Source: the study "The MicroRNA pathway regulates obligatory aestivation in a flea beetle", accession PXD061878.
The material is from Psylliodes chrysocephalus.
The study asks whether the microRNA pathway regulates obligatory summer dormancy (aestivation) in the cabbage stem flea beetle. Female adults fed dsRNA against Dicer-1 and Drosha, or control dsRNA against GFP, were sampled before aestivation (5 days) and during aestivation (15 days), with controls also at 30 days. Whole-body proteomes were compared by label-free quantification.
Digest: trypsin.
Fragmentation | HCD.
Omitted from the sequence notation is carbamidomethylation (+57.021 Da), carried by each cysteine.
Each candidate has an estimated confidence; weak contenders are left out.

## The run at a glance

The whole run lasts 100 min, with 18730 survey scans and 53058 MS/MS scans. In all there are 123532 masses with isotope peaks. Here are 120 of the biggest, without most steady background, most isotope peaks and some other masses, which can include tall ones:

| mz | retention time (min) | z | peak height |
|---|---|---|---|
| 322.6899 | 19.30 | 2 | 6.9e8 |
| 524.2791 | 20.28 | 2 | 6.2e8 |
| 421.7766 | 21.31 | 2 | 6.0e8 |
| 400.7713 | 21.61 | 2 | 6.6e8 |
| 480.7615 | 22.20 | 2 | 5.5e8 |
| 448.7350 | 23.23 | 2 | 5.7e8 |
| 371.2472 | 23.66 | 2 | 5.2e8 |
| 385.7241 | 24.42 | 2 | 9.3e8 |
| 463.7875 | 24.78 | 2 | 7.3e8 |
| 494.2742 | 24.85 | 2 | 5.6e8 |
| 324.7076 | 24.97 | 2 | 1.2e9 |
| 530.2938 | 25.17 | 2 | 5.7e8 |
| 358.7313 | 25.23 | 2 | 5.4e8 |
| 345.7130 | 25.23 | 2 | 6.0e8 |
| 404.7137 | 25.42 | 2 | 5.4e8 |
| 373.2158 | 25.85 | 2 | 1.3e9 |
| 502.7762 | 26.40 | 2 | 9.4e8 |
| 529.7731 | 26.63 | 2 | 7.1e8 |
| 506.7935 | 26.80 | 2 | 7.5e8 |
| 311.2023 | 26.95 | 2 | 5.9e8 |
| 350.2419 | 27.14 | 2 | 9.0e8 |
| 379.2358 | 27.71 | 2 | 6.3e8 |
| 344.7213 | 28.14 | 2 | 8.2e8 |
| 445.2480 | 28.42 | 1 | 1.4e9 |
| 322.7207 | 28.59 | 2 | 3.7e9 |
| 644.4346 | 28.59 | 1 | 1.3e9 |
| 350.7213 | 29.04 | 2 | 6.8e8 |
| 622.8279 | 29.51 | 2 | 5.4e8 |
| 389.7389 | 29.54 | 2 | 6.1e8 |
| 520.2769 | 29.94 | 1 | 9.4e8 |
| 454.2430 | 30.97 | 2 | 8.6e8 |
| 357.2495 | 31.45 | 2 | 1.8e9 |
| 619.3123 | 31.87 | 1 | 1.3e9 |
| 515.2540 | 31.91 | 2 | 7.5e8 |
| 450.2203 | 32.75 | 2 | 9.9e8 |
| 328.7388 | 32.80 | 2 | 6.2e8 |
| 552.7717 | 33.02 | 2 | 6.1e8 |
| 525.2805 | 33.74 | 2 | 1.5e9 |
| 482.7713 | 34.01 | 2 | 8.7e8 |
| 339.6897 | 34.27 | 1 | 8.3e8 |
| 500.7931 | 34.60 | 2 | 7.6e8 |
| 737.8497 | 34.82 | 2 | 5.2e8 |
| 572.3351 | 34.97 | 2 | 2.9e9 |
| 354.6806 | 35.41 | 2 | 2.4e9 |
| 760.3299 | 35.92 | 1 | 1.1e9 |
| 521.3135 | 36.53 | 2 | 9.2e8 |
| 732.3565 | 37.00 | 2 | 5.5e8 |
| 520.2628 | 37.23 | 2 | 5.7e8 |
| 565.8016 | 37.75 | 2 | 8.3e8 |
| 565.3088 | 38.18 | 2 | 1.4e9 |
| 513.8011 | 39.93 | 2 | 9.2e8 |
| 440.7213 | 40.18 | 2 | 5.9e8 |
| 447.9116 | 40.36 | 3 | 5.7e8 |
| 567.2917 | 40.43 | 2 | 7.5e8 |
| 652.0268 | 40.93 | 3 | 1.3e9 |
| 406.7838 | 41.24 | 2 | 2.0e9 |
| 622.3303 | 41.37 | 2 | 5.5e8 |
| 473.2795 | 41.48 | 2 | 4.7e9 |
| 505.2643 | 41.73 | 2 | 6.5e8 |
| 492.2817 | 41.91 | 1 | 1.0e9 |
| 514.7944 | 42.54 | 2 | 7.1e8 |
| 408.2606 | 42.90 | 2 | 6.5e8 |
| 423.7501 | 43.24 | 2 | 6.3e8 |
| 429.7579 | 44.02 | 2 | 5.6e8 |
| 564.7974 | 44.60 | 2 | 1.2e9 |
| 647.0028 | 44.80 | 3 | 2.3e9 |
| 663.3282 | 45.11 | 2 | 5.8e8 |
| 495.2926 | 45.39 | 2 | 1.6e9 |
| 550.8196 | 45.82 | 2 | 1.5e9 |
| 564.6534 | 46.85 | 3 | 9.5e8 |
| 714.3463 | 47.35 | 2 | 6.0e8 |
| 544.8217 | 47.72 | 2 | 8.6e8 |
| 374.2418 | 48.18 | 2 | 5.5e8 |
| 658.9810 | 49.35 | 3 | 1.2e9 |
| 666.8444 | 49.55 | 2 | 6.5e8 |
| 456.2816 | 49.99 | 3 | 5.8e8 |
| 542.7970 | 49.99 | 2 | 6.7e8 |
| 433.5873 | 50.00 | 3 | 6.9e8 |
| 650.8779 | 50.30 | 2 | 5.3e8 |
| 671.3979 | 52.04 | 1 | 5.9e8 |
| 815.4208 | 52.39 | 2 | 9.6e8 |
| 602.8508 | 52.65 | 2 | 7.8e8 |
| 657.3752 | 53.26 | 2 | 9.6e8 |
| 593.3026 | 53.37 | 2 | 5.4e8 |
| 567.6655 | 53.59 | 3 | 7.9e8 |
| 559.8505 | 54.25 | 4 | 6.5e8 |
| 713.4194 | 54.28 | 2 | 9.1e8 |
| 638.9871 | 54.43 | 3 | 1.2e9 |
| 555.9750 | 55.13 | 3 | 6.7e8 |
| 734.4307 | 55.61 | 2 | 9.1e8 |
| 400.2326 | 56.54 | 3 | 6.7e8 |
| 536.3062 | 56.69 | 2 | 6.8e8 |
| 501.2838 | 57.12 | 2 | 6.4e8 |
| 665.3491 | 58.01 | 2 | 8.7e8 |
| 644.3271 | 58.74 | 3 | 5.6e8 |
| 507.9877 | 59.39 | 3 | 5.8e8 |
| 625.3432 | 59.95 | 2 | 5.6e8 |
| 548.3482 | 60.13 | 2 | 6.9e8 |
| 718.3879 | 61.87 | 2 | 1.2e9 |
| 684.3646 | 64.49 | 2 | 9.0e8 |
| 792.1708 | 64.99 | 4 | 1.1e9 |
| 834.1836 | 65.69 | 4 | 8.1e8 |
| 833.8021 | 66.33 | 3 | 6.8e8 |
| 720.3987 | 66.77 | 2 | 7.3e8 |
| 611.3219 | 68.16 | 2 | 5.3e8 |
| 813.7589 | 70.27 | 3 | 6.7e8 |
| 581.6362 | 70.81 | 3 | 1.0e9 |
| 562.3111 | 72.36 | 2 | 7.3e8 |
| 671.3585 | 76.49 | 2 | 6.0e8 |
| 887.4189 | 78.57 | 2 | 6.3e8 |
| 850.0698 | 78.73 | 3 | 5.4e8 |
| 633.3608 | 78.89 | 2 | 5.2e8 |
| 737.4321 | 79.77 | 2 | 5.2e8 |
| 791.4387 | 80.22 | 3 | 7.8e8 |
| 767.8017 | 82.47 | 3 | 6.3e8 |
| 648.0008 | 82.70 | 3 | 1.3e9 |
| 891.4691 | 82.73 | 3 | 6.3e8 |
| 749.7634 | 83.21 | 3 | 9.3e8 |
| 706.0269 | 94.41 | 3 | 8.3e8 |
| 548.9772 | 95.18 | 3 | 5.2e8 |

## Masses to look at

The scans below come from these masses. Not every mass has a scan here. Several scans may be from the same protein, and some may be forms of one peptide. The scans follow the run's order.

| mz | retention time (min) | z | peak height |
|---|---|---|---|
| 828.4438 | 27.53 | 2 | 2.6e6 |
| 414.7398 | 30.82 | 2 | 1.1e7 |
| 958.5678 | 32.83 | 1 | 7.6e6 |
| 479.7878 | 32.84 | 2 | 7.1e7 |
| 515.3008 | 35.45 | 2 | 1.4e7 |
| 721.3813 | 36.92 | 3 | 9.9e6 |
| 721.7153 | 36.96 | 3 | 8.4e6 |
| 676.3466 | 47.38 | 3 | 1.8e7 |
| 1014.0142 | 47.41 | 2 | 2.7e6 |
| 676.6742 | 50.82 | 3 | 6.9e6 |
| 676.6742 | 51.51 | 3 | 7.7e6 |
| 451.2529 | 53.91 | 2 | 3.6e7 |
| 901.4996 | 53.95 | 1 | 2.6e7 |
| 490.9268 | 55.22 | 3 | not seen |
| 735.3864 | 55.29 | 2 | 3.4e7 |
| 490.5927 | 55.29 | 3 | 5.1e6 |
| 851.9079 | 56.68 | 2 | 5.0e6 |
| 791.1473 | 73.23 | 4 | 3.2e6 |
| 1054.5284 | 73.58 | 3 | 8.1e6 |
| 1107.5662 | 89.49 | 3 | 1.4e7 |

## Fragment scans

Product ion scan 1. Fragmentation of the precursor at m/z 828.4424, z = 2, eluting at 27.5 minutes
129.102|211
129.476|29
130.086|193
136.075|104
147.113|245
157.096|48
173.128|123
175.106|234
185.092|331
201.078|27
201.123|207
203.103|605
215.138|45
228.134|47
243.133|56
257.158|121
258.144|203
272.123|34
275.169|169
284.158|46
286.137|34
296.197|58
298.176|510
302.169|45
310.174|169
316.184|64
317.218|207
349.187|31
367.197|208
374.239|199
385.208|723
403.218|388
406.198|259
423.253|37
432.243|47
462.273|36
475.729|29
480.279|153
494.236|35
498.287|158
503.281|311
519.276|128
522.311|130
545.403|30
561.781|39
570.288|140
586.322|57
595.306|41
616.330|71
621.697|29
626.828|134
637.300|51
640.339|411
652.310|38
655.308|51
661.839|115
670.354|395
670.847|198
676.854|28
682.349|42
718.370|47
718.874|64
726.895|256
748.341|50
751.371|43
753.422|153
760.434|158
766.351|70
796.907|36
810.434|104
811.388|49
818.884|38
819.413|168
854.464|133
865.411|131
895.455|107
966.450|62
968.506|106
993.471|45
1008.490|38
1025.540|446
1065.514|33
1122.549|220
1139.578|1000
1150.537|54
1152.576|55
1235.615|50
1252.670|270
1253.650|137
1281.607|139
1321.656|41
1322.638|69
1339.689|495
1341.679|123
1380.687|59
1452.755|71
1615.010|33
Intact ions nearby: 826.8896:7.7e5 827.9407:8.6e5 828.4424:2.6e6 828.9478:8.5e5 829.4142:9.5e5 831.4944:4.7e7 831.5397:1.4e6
Peak identities: [(147.113, "y1"), (275.169, "y2"), (374.239, "y3"), (503.281, "y4"), (640.339, "y5"), (753.422, "y6"), (854.464, "y7"), (968.506, "y8"), (1025.540, "y9"), (1139.578, "y10"), (570.288, "y10^2"), (1252.670, "y11"), (626.828, "y11^2"), (1339.689, "y12"), (670.354, "y12^2"), (1452.755, "y13"), (726.895, "y13^2"), (203.103, "b2"), (316.184, "b3"), (403.218, "b4"), (1380.687, "b13"), (129.102, "y1-H2O"), (130.086, "y1-NH3"), (257.158, "y2-H2O"), (258.144, "y2-NH3"), (1122.549, "y10-NH3"), (561.781, "y10-NH3^2"), (1235.615, "y11-NH3"), (661.839, "y12-NH3^2"), (718.370, "y13-NH3^2"), (185.092, "b2-H2O"), (298.176, "b3-H2O"), (385.208, "b4-H2O"), (498.287, "b5-H2O"), (682.349, "b13-NH3^2"), (175.106, "a2"), (819.413, "prec-NH3^2"), (173.128, "int. IS-CO"), (201.123, "int. IS"), (215.138, "int. TI"), (228.134, "int. IN"), (284.158, "int. TIS-H2O"), (302.169, "int. TIS"), (494.236, "int. HEVQ"), (718.874, "y13-NH3^2 M+1")]
Likeliest peptide: TTISINGNTLHEVQK at M+1
Chance of being right: 99%

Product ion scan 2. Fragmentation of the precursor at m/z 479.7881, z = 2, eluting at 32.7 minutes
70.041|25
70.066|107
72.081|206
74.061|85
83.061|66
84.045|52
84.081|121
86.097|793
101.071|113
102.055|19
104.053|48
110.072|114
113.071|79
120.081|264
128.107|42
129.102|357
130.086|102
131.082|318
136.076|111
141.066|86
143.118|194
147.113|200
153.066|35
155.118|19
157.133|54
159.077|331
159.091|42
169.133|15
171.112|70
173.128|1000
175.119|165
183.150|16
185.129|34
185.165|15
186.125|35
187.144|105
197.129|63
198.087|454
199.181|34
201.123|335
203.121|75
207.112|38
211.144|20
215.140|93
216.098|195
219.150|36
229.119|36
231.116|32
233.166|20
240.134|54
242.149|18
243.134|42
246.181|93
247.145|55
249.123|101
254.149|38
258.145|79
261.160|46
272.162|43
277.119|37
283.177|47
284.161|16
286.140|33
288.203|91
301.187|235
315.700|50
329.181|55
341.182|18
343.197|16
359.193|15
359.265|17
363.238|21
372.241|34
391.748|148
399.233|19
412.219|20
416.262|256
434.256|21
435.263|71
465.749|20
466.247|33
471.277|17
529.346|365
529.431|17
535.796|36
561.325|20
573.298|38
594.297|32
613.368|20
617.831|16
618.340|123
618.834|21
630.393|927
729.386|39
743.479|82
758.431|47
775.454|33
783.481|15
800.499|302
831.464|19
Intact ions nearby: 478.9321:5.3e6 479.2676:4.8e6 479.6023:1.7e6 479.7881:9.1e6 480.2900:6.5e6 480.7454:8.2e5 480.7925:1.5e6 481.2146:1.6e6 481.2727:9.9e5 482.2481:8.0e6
Peak identities: [(175.119, "y1"), (288.203, "y2"), (416.262, "y3"), (529.346, "y4"), (630.393, "y5"), (315.700, "y5^2"), (743.479, "y6"), (372.241, "y6^2"), (800.499, "y7"), (159.077, "b2"), (216.098, "b3"), (329.181, "b4"), (399.233, "y3-NH3"), (613.368, "y5-NH3"), (363.238, "y6-H2O^2"), (391.748, "y7-H2O^2"), (435.263, "y8-H2O^2"), (141.066, "b2-H2O"), (198.087, "b3-H2O"), (412.219, "b5-H2O"), (131.082, "a2"), (301.187, "a4"), (471.277, "prec-NH3^2"), (143.118, "int. GL-CO"), (171.112, "int. GL"), (187.144, "int. LT-CO"), (197.129, "int. LT-H2O"), (215.140, "int. LT"), (240.134, "int. SGL-H2O"), (242.149, "int. IQ"), (254.149, "int. GLT-H2O"), (258.145, "int. SGL"), (272.162, "int. GLT"), (343.197, "int. TIQ"), (359.193, "int. SGLT"), (74.061, "immonium T"), (84.045, "immonium Q-NH3"), (86.097, "immonium L/I"), (101.071, "immonium Q")]
Likeliest peptide: ASGLTIQLR
Chance of being right: 99%

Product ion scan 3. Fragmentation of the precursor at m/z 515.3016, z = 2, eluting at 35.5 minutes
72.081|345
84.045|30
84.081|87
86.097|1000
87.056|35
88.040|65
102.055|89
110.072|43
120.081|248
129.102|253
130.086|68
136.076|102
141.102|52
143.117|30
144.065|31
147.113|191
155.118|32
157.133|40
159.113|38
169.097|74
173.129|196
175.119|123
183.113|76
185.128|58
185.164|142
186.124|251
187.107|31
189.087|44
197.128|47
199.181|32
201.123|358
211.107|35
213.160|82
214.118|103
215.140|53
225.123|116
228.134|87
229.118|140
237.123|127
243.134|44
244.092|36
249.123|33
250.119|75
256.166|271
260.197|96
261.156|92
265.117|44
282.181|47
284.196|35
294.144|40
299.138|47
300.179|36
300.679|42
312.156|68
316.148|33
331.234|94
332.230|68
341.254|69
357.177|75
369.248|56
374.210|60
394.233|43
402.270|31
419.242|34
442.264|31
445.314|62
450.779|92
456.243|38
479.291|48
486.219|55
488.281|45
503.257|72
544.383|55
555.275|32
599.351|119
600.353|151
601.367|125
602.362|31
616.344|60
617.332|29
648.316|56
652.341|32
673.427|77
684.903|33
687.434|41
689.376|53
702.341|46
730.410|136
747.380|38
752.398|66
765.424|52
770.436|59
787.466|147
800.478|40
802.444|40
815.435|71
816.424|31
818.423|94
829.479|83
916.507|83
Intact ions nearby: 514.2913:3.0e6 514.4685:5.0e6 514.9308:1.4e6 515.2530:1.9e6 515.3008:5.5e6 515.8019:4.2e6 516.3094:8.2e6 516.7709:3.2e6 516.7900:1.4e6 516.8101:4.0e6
Peak identities: [(147.113, "y1"), (332.230, "y3"), (445.314, "y4"), (544.383, "y5"), (673.427, "y6"), (787.466, "y7"), (394.233, "y7^2"), (450.779, "y8^2"), (243.134, "b2"), (357.177, "b3"), (486.219, "b4"), (129.102, "y1-H2O"), (130.086, "y1-NH3"), (770.436, "y7-NH3"), (442.264, "y8-NH3^2"), (225.123, "b2-H2O"), (102.055, "a1"), (215.140, "a2"), (456.243, "int. LNEV"), (72.081, "immonium V"), (84.045, "immonium E-H2O"), (84.081, "immonium K-NH3"), (86.097, "immonium L/I"), (87.056, "immonium N")]
Likeliest peptide: (+42.01)-SLNEVLGKK
Chance of being right: 99%

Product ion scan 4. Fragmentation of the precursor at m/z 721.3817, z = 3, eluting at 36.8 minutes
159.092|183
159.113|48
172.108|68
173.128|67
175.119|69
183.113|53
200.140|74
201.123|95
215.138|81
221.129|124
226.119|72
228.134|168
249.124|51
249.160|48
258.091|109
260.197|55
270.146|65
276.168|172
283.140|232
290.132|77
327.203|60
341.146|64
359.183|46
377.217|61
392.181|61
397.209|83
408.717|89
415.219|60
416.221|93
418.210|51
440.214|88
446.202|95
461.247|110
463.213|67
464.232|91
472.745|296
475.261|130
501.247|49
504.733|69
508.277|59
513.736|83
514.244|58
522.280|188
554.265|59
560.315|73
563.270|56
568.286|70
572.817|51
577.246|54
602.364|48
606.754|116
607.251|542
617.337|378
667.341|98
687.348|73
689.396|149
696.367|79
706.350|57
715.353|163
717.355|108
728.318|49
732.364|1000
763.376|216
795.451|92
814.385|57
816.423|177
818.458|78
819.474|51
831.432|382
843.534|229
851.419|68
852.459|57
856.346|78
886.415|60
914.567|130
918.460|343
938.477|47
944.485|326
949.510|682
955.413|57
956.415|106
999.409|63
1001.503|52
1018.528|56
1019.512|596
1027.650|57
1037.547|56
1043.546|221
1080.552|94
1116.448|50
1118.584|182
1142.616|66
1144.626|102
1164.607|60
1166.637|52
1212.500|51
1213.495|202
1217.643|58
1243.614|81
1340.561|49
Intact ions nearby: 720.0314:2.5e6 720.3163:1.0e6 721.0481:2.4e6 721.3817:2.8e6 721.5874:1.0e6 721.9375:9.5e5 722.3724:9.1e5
Peak identities: [(175.119, "y1"), (276.168, "y2"), (461.247, "y4"), (560.315, "y5"), (617.337, "y6"), (732.364, "y7"), (831.432, "y8"), (416.221, "y8^2"), (918.460, "y9"), (1019.512, "y10"), (1118.584, "y11"), (1217.643, "y12"), (249.124, "b2"), (377.217, "b3"), (717.355, "b6"), (359.183, "b6^2"), (816.423, "b7"), (408.717, "b7^2"), (944.485, "b8"), (472.745, "b8^2"), (1043.546, "b9"), (522.280, "b9^2"), (1142.616, "b10"), (1001.503, "y10-H2O"), (464.232, "b8-NH3^2"), (221.129, "a2"), (173.128, "int. VT-CO"), (183.113, "int. VT-H2O"), (200.140, "int. VQ-CO"), (201.123, "int. VT"), (228.134, "int. VQ"), (327.203, "int. VQV"), (341.146, "int. PNE"), (440.214, "int. PNEV"), (667.341, "int. PNEVQV")]
Likeliest peptide: TFKPNEVQVVTSVN(+0.98)GVNATR at M+1
Chance of being right: 90%

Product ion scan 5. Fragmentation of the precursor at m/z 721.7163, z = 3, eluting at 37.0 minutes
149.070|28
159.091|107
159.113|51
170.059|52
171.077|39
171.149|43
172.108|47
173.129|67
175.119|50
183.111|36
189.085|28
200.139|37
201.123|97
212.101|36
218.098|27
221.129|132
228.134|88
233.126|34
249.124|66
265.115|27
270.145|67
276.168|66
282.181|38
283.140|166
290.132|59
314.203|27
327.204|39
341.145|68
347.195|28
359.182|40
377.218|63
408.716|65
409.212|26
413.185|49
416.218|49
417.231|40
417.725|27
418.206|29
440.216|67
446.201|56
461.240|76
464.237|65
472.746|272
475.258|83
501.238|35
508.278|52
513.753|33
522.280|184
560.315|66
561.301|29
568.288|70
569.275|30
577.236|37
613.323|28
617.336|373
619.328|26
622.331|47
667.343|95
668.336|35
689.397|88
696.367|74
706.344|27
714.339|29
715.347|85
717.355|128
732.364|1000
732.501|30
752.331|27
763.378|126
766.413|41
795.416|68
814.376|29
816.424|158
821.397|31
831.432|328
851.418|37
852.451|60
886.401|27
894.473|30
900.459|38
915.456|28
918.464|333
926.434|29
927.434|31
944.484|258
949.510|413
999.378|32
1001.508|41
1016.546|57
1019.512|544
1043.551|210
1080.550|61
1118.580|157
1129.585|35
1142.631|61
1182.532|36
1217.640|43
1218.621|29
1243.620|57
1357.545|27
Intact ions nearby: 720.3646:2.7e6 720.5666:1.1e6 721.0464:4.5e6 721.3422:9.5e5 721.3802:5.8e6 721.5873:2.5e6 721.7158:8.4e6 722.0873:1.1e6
Peak identities: [(175.119, "y1"), (276.168, "y2"), (560.315, "y5"), (617.336, "y6"), (732.364, "y7"), (831.432, "y8"), (416.218, "y8^2"), (918.464, "y9"), (1019.512, "y10"), (1118.580, "y11"), (1217.640, "y12"), (249.124, "b2"), (377.218, "b3"), (717.355, "b6"), (359.182, "b6^2"), (816.424, "b7"), (408.716, "b7^2"), (944.484, "b8"), (472.746, "b8^2"), (1043.551, "b9"), (522.280, "b9^2"), (1142.631, "b10"), (622.331, "b11^2"), (900.459, "y9-H2O"), (1001.508, "y10-H2O"), (464.237, "b8-NH3^2"), (221.129, "a2"), (171.077, "int. TS-H2O"), (173.129, "int. VT-CO"), (183.111, "int. VT-H2O"), (189.085, "int. TS"), (200.139, "int. VQ-CO"), (201.123, "int. VT"), (212.101, "int. PN"), (228.134, "int. VQ"), (327.204, "int. VQV"), (341.145, "int. PNE"), (440.216, "int. PNEV"), (667.343, "int. PNEVQV")]
Likeliest peptide: TFKPNEVQVVTSVN(+0.98)GVNATR at M+2
Chance of being right: 90%

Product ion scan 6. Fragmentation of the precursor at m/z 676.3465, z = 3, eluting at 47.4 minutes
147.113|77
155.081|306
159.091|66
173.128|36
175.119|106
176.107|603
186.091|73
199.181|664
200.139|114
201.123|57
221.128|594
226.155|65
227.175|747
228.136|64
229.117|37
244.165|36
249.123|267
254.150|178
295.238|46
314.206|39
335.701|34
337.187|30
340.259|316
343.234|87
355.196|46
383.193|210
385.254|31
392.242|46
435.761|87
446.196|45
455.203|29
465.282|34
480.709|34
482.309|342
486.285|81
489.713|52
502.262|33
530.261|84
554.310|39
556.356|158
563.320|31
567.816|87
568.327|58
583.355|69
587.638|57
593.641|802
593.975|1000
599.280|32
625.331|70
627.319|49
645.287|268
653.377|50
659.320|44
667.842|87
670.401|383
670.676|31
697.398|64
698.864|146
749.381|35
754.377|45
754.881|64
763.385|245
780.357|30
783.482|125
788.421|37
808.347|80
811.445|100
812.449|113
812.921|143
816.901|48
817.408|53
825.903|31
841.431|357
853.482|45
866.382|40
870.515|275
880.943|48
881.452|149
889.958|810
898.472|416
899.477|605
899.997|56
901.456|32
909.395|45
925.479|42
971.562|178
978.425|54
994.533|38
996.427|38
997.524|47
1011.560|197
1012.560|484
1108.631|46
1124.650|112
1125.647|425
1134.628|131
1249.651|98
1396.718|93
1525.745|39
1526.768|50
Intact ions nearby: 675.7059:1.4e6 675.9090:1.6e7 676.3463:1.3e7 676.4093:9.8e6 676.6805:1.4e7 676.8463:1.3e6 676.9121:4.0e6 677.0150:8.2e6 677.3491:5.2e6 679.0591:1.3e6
Peak identities: [(147.113, "y1"), (343.234, "y3"), (556.356, "y5"), (670.401, "y6"), (335.701, "y6^2"), (783.482, "y7"), (392.242, "y7^2"), (870.515, "y8"), (435.761, "y8^2"), (971.562, "y9"), (486.285, "y9^2"), (1134.628, "y10"), (567.816, "y10^2"), (1249.651, "y11"), (625.331, "y11^2"), (1396.718, "y12"), (698.864, "y12^2"), (763.385, "y13^2"), (812.921, "y14^2"), (841.431, "y15^2"), (889.958, "y16^2"), (593.641, "y16^3"), (627.319, "y17^3"), (249.123, "b2"), (502.262, "b5"), (482.309, "y4-NH3"), (653.377, "y6-NH3"), (853.482, "y8-NH3"), (754.377, "y13-H2O^2"), (880.943, "y16-H2O^2"), (221.128, "a2"), (670.676, "prec-NH3^3"), (254.150, "int. PGV"), (355.196, "int. TPGV"), (383.193, "int. PGVE"), (530.261, "int. PGVEF"), (645.287, "int. PGVEFD"), (593.975, "y16^3 M+1"), (754.881, "y13-H2O^2 M+1")]
Likeliest peptide: FTPGVEFDYTSLNGRPVK
Chance of being right: 99%
Likely co-fragmented peptide: LIIISNNTPPLR, 2+, precursor 675.91. Ions: y1 175.119, b2 227.175, b3 340.259, y3 385.254, y5 583.355, y6 697.398, y7 811.445, y8 898.472, y9 1011.560

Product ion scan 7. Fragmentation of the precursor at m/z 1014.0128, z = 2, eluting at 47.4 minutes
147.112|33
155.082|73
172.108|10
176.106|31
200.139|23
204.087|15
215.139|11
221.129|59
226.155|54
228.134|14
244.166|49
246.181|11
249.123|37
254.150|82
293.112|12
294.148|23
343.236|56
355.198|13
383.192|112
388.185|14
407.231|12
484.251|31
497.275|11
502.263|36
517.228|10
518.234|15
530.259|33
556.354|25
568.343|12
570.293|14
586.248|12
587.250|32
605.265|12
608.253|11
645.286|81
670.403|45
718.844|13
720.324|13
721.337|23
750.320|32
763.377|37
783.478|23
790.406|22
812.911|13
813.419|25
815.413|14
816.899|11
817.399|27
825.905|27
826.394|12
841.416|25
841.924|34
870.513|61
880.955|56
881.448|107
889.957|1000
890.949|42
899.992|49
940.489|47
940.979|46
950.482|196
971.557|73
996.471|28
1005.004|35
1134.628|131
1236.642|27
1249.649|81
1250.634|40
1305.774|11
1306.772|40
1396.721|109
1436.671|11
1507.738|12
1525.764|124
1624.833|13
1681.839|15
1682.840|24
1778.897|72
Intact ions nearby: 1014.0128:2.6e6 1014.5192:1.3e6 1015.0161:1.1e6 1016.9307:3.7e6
The same neutral mass as scan 6, at another charge and at about the same time. The peaks in common include scan 6's y9, y10, y11, y12, y13^2, y14^2, y15^2 and y16^2.
Peak identities: [(147.112, "y1"), (246.181, "y2"), (343.236, "y3"), (556.354, "y5"), (670.403, "y6"), (783.478, "y7"), (870.513, "y8"), (971.557, "y9"), (1134.628, "y10"), (1249.649, "y11"), (1396.721, "y12"), (1525.764, "y13"), (763.377, "y13^2"), (1624.833, "y14"), (812.911, "y14^2"), (1681.839, "y15"), (841.416, "y15^2"), (1778.897, "y16"), (889.957, "y16^2"), (940.489, "y17^2"), (249.123, "b2"), (502.263, "b5"), (940.979, "b17^2"), (1507.738, "y13-H2O"), (880.955, "y16-H2O^2"), (881.448, "y16-NH3^2"), (484.251, "b5-H2O"), (221.129, "a2"), (1005.004, "prec-H2O^2"), (155.082, "int. PG"), (200.139, "int. LN-CO"), (228.134, "int. LN"), (254.150, "int. PGV"), (355.198, "int. TPGV"), (383.192, "int. PGVE"), (530.259, "int. PGVEF"), (645.286, "int. PGVEFD"), (813.419, "y14^2 M+1"), (841.924, "y15^2 M+1"), (1682.840, "y15 M+1")]
Likeliest peptide: FTPGVEFDYTSLNGRPVK
Chance of being right: 99%

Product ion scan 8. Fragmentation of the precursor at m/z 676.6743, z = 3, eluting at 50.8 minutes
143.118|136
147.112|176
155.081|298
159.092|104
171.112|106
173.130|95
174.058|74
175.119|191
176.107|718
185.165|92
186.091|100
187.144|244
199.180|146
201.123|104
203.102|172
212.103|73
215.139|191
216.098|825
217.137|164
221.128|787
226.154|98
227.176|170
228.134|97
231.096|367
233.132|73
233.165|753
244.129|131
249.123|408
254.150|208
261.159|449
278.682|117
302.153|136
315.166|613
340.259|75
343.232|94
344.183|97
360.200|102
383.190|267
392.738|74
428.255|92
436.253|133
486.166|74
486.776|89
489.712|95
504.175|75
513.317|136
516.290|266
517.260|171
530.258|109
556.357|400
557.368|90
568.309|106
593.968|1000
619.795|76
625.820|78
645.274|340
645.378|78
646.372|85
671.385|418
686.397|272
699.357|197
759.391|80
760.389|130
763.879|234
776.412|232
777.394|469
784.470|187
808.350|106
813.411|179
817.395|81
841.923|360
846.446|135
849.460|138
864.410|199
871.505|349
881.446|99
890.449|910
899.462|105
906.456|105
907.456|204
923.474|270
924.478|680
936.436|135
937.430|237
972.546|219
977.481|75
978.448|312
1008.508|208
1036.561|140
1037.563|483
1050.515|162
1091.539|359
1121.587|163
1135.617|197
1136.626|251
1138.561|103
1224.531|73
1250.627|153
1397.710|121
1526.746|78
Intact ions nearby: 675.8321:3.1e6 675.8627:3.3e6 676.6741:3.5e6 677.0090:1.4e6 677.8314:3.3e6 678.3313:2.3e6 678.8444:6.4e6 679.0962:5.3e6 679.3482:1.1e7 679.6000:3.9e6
Compared with scan 6, this peptide measures about 0.98 Da heavier. The peaks in common include that scan's b2, y1, y3 and y5. Moved by the same mass, divided by the ion's charge: scan 6's y6 to 671.385, y7 to 784.470, y7^2 to 392.738, y8 to 871.505, y8^2 to 436.253.
Peak identities: [(147.112, "y1"), (343.232, "y3"), (556.357, "y5"), (278.682, "y5^2"), (671.385, "y6"), (784.470, "y7"), (392.738, "y7^2"), (871.505, "y8"), (436.253, "y8^2"), (972.546, "y9"), (486.776, "y9^2"), (1135.617, "y10"), (568.309, "y10^2"), (1250.627, "y11"), (625.820, "y11^2"), (1397.710, "y12"), (699.357, "y12^2"), (1526.746, "y13"), (763.879, "y13^2"), (813.411, "y14^2"), (841.923, "y15^2"), (890.449, "y16^2"), (593.968, "y16^3"), (249.123, "b2"), (881.446, "y16-H2O^2"), (221.128, "a2"), (254.150, "int. PGV"), (383.190, "int. PGVE"), (530.258, "int. PGVEF"), (1136.626, "y10 M+1")]
Likeliest peptide: FTPGVEFDYTSLN(+0.98)GRPVK
Chance of being right: 99%

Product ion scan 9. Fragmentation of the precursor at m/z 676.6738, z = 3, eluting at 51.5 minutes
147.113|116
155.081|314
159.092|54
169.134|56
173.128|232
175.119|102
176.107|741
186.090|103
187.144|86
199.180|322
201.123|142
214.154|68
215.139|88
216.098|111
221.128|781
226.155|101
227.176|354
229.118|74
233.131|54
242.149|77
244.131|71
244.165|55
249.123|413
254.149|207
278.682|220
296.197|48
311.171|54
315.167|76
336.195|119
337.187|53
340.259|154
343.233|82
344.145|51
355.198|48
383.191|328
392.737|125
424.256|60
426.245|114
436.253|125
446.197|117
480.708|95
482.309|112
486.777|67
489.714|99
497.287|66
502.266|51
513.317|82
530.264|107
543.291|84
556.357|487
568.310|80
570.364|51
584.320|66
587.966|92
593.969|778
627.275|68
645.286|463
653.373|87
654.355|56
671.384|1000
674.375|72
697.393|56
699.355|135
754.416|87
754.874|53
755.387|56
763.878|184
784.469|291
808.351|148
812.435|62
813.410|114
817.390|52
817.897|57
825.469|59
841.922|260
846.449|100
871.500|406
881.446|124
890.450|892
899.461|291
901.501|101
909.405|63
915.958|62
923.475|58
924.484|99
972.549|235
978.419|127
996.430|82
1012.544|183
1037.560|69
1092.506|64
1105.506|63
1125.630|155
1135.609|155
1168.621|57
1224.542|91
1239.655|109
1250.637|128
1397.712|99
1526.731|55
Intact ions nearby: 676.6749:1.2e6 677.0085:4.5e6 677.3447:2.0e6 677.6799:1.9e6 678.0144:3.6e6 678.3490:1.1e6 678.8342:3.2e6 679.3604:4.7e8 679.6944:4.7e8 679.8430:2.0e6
The same precursor as scan 8. Recurring here: scan 8's y11, y12, y12^2, y13^2, y14^2, y15^2, y16^2 and y16^3.
Peak identities: [(147.113, "y1"), (343.233, "y3"), (556.357, "y5"), (278.682, "y5^2"), (671.384, "y6"), (336.195, "y6^2"), (784.469, "y7"), (392.737, "y7^2"), (871.500, "y8"), (436.253, "y8^2"), (972.549, "y9"), (486.777, "y9^2"), (1135.609, "y10"), (568.310, "y10^2"), (1250.637, "y11"), (1397.712, "y12"), (699.355, "y12^2"), (763.878, "y13^2"), (813.410, "y14^2"), (841.922, "y15^2"), (890.450, "y16^2"), (593.969, "y16^3"), (249.123, "b2"), (502.266, "b5"), (482.309, "y4-NH3"), (654.355, "y6-NH3"), (754.874, "y13-H2O^2"), (881.446, "y16-H2O^2"), (221.128, "a2"), (155.081, "int. PG"), (173.128, "int. SL-CO"), (201.123, "int. SL"), (229.118, "int. VE"), (254.149, "int. PGV"), (355.198, "int. TPGV"), (383.191, "int. PGVE"), (530.264, "int. PGVEF"), (645.286, "int. PGVEFD")]
Likeliest peptide: FTPGVEFDYTSLN(+0.98)GRPVK
Chance of being right: 98%

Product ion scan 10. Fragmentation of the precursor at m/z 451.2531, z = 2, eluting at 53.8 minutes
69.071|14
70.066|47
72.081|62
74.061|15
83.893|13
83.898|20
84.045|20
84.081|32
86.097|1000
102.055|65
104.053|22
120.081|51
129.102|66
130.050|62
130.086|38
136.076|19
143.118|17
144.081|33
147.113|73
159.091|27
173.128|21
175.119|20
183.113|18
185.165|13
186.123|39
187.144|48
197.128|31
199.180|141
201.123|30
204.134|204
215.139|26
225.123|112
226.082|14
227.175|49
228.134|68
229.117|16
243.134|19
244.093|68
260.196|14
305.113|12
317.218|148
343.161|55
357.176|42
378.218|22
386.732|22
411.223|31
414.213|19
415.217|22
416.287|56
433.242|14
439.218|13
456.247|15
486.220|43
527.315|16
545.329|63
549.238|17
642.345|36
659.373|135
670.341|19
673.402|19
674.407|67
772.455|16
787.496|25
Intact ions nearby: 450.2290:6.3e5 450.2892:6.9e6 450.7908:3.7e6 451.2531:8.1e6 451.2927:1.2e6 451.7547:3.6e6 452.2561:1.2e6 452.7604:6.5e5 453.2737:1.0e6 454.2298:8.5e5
Relative to scan 3, this peptide measures about 128.10 Da lighter. Shared peaks include scan 3's b2, b3, b4 and y1. Shifted by that mass: that scan's y3 to 204.134 (y2 here), y4 to 317.218 (y3 here), y5 to 416.287 (y4 here), y6 to 545.329 (y5 here), y7 to 659.373 (y6 here).
Peak identities: [(147.113, "y1"), (204.134, "y2"), (317.218, "y3"), (416.287, "y4"), (545.329, "y5"), (659.373, "y6"), (772.455, "y7"), (386.732, "y7^2"), (130.050, "b1"), (243.134, "b2"), (357.176, "b3"), (486.220, "b4"), (129.102, "y1-H2O"), (130.086, "y1-NH3"), (186.123, "y2-H2O"), (527.315, "y5-H2O"), (642.345, "y6-NH3"), (378.218, "y7-NH3^2"), (225.123, "b2-H2O"), (102.055, "a1"), (215.139, "a2"), (201.123, "int. EV-CO"), (226.082, "int. NE-H2O"), (228.134, "int. LN"), (229.117, "int. EV"), (244.093, "int. NE"), (343.161, "int. NEV"), (456.247, "int. LNEV"), (72.081, "immonium V"), (84.045, "immonium E-H2O"), (84.081, "immonium K-NH3"), (86.097, "immonium L/I")]
Likeliest peptide: (+42.01)-SLNEVLGK
Chance of being right: 99%

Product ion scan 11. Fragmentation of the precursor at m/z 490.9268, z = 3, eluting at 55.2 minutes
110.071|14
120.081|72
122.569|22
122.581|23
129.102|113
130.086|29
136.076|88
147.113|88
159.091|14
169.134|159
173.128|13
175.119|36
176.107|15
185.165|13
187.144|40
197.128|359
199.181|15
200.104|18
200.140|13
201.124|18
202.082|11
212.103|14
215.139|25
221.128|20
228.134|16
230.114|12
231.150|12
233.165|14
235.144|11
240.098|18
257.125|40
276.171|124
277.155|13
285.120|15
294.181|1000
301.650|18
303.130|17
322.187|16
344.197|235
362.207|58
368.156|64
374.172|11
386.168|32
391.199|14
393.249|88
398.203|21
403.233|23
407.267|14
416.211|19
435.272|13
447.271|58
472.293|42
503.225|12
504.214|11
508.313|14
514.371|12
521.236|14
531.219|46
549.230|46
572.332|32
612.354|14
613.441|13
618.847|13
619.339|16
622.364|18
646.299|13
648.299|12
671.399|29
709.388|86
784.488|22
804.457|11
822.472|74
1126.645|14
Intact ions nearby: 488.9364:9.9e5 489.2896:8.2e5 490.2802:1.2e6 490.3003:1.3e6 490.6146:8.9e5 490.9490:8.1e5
Peak identities: [(147.113, "y1"), (294.181, "y2"), (407.267, "y3"), (508.313, "y4"), (709.388, "y6"), (822.472, "y7"), (386.168, "b4"), (549.230, "b5"), (648.299, "b6"), (129.102, "y1-H2O"), (130.086, "y1-NH3"), (276.171, "y2-H2O"), (277.155, "y2-NH3"), (804.457, "y7-H2O"), (240.098, "b3-H2O"), (368.156, "b4-H2O"), (531.219, "b5-H2O"), (230.114, "a3"), (521.236, "a5"), (173.128, "int. LS-CO"), (187.144, "int. TL-CO"), (197.128, "int. TL-H2O"), (200.104, "int. AQ"), (201.124, "int. LS"), (202.082, "int. SN"), (215.139, "int. TL"), (257.125, "int. GAQ"), (285.120, "int. SNT-H2O"), (303.130, "int. SNT"), (344.197, "int. TLF-H2O"), (362.207, "int. TLF"), (391.199, "int. QYV"), (416.211, "int. LSNT"), (120.081, "immonium F"), (136.076, "immonium Y")]
Likeliest peptide: EGAQYVLSNTLFK at M+1
Chance of being right: 99%

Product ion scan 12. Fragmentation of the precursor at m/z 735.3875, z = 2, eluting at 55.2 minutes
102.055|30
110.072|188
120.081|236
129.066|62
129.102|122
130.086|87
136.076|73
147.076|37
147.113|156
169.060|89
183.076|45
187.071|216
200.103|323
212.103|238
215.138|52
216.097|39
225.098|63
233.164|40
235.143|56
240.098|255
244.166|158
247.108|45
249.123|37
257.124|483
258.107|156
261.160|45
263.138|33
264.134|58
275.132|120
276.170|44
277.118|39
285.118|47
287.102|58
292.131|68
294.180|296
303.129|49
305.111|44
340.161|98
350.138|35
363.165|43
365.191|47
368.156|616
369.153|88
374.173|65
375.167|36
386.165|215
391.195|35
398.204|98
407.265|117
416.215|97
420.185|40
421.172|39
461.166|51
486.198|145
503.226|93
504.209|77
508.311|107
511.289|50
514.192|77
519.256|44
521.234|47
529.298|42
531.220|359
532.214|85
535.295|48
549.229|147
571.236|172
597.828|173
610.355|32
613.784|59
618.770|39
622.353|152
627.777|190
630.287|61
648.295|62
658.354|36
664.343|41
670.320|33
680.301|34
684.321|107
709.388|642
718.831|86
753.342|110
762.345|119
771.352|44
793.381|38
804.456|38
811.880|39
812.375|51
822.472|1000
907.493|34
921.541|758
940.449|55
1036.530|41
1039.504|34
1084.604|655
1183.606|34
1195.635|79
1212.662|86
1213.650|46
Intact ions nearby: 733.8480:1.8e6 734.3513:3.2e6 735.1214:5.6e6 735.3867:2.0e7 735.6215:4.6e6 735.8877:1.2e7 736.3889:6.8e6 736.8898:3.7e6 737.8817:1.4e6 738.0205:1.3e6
Peak identities: [(147.113, "y1"), (294.180, "y2"), (407.265, "y3"), (508.311, "y4"), (622.353, "y5"), (709.388, "y6"), (822.472, "y7"), (921.541, "y8"), (1084.604, "y9"), (1212.662, "y10"), (187.071, "b2"), (258.107, "b3"), (386.165, "b4"), (549.229, "b5"), (648.295, "b6"), (129.102, "y1-H2O"), (130.086, "y1-NH3"), (276.170, "y2-H2O"), (804.456, "y7-H2O"), (1195.635, "y10-NH3"), (597.828, "y10-H2O^2"), (169.060, "b2-H2O"), (240.098, "b3-H2O"), (368.156, "b4-H2O"), (531.220, "b5-H2O"), (630.287, "b6-H2O"), (102.055, "a1"), (521.234, "a5"), (129.066, "int. GA"), (200.103, "int. AQ"), (215.138, "int. TL"), (216.097, "int. NT"), (233.164, "int. LF-CO"), (235.143, "int. YV-CO"), (257.124, "int. GAQ"), (261.160, "int. LF"), (263.138, "int. YV"), (264.134, "int. QY-CO"), (285.118, "int. SNT-H2O"), (292.131, "int. QY"), (303.129, "int. SNT"), (363.165, "int. AQY"), (391.195, "int. QYV"), (416.215, "int. LSNT"), (420.185, "int. GAQY"), (120.081, "immonium F"), (136.076, "immonium Y")]
Likeliest peptide: EGAQYVLSNTLFK
Chance of being right: 99%

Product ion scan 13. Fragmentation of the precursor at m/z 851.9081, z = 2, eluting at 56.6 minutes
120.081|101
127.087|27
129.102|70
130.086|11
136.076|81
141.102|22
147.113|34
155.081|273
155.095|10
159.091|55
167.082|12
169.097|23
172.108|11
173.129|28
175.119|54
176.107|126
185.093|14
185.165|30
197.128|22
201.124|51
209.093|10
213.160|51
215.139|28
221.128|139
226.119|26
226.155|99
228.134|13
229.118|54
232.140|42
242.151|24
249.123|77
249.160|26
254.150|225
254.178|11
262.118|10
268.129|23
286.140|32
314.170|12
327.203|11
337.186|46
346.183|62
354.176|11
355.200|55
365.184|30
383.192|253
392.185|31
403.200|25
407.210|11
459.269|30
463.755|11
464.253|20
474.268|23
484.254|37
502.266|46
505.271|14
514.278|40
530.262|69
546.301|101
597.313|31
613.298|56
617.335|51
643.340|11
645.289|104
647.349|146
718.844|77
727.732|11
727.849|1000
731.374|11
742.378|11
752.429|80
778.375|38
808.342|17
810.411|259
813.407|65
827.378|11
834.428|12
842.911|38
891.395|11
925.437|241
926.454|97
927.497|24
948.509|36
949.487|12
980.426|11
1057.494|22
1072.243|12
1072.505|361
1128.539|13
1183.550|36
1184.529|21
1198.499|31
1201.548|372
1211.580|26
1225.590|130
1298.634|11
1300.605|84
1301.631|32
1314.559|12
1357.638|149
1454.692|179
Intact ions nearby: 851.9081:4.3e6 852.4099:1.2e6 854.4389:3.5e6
Relative to scan 7, this peptide measures about 324.21 Da lighter. The peaks in common include that scan's b2 and b5. Shifted by that mass: that scan's y5 to 232.140 (y2 here), y7 to 459.269 (y4 here), y8 to 546.301 (y5 here), y9 to 647.349 (y6 here), y10 to 810.411 (y7 here).
Peak identities: [(175.119, "y1"), (232.140, "y2"), (459.269, "y4"), (546.301, "y5"), (647.349, "y6"), (810.411, "y7"), (925.437, "y8"), (1072.505, "y9"), (1201.548, "y10"), (1300.605, "y11"), (1454.692, "y13"), (727.849, "y13^2"), (249.123, "b2"), (403.200, "b4"), (502.266, "b5"), (778.375, "b7"), (1357.638, "b12"), (1184.529, "y10-NH3"), (718.844, "y13-H2O^2"), (484.254, "b5-H2O"), (613.298, "b6-H2O"), (221.128, "a2"), (474.268, "a5"), (127.087, "int. PG-CO"), (155.081, "int. PG"), (173.129, "int. SL-CO"), (201.124, "int. SL"), (228.134, "int. LN"), (229.118, "int. VE"), (254.150, "int. PGV"), (268.129, "int. GVE-H2O"), (286.140, "int. GVE"), (355.200, "int. TPGV"), (383.192, "int. PGVE"), (530.262, "int. PGVEF"), (645.289, "int. PGVEFD"), (120.081, "immonium F"), (136.076, "immonium Y")]
Likeliest peptide: FTPGVEFDYTSLNGR
Chance of being right: 99%

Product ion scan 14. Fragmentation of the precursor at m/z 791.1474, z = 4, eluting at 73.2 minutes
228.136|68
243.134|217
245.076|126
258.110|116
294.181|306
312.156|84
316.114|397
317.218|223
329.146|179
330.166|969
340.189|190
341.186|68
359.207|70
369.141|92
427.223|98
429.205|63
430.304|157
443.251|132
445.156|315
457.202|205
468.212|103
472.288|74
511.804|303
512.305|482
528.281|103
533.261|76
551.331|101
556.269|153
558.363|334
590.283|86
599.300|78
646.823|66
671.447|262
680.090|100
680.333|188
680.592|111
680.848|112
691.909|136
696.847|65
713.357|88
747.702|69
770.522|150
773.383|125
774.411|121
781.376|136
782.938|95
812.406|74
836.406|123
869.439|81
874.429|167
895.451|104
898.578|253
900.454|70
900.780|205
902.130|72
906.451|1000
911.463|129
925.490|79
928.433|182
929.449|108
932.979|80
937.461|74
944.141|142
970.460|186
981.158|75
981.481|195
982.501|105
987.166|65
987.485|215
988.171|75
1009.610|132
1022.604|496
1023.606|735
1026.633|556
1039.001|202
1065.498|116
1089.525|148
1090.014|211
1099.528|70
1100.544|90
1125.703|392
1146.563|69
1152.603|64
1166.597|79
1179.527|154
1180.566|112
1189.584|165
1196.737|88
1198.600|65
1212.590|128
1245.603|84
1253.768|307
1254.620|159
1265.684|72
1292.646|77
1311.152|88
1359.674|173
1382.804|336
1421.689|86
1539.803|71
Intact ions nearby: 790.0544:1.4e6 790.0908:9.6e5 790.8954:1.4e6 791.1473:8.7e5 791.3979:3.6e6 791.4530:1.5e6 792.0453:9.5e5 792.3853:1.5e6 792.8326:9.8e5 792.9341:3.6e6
Peak identities: no ion series assigned
Likeliest peptide: none found

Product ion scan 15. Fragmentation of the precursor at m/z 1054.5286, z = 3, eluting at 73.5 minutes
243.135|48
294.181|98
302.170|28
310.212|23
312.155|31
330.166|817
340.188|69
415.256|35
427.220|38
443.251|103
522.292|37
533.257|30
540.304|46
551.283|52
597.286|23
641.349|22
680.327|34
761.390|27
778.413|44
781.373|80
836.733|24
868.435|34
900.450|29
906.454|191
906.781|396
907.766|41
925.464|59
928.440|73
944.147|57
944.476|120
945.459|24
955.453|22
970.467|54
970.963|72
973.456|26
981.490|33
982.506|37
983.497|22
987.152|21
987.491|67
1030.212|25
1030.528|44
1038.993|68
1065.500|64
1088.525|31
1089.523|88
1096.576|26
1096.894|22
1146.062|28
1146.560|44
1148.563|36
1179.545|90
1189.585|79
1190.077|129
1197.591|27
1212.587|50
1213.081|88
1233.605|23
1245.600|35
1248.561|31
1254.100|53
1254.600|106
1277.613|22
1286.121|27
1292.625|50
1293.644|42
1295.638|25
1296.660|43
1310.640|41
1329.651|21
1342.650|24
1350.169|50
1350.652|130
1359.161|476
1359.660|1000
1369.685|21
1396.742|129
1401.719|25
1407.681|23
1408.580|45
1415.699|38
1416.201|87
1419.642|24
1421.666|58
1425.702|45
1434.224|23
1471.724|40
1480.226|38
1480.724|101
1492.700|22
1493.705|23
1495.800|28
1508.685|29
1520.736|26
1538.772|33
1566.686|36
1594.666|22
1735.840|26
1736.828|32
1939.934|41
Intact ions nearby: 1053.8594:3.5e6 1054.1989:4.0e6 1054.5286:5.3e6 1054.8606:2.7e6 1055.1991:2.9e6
Peak identities: no ion series assigned
Likeliest peptide: unidentified

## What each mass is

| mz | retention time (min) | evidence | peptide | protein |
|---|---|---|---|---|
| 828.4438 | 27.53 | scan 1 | TTISINGNTLHEVQK at M+1 | Lipocalin/cytosolic fatty-acid binding domain-containing protein (A0A9P0CXM5) |
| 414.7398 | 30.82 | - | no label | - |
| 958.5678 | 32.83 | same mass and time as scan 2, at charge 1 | ASGLTIQLR | Lipocalin/cytosolic fatty-acid binding domain-containing protein (A0A9P0CXM5) |
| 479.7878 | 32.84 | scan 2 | ASGLTIQLR | Lipocalin/cytosolic fatty-acid binding domain-containing protein (A0A9P0CXM5) |
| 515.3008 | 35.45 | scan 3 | (+42.01)-SLNEVLGKK | Lipocalin/cytosolic fatty-acid binding domain-containing protein (A0A9P0CXM5) |
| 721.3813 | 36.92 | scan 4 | TFKPNEVQVVTSVN(+0.98)GVNATR at M+1 | Lipocalin/cytosolic fatty-acid binding domain-containing protein (A0A9P0CXM5) |
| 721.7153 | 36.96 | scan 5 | TFKPNEVQVVTSVN(+0.98)GVNATR at M+2 | Lipocalin/cytosolic fatty-acid binding domain-containing protein (A0A9P0CXM5) |
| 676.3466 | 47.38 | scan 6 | FTPGVEFDYTSLNGRPVK | Lipocalin/cytosolic fatty-acid binding domain-containing protein (A0A9P0CXM5) |
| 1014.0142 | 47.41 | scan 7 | FTPGVEFDYTSLNGRPVK | Lipocalin/cytosolic fatty-acid binding domain-containing protein (A0A9P0CXM5) |
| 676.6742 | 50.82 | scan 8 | FTPGVEFDYTSLN(+0.98)GRPVK | Lipocalin/cytosolic fatty-acid binding domain-containing protein (A0A9P0CXM5) |
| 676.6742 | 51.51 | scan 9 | FTPGVEFDYTSLN(+0.98)GRPVK | Lipocalin/cytosolic fatty-acid binding domain-containing protein (A0A9P0CXM5) |
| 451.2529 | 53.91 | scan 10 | (+42.01)-SLNEVLGK | Lipocalin/cytosolic fatty-acid binding domain-containing protein (A0A9P0CXM5) |
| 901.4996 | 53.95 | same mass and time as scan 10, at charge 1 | (+42.01)-SLNEVLGK | Lipocalin/cytosolic fatty-acid binding domain-containing protein (A0A9P0CXM5) |
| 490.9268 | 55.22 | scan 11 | EGAQYVLSNTLFK at M+1 | Lipocalin/cytosolic fatty-acid binding domain-containing protein (A0A9P0CXM5) |
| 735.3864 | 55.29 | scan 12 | EGAQYVLSNTLFK | Lipocalin/cytosolic fatty-acid binding domain-containing protein (A0A9P0CXM5) |
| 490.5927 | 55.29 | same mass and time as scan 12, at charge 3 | EGAQYVLSNTLFK | Lipocalin/cytosolic fatty-acid binding domain-containing protein (A0A9P0CXM5) |
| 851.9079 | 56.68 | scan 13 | FTPGVEFDYTSLNGR | Lipocalin/cytosolic fatty-acid binding domain-containing protein (A0A9P0CXM5) |
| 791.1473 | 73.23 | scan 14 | no label | - |
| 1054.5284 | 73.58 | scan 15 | no label | - |
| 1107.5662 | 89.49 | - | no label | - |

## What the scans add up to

- Scans 1, 2, 3, 4, 5, 6, 7, 8, 9, 10, 11, 12 and 13: 8 peptides of Lipocalin/cytosolic fatty-acid binding domain-containing protein (PSYICH_LOCUS10249, A0A9P0CXM5). These scans cover residues 2-10, 25-33, 48-60, 66-98 and 110-129 of its 135 residues.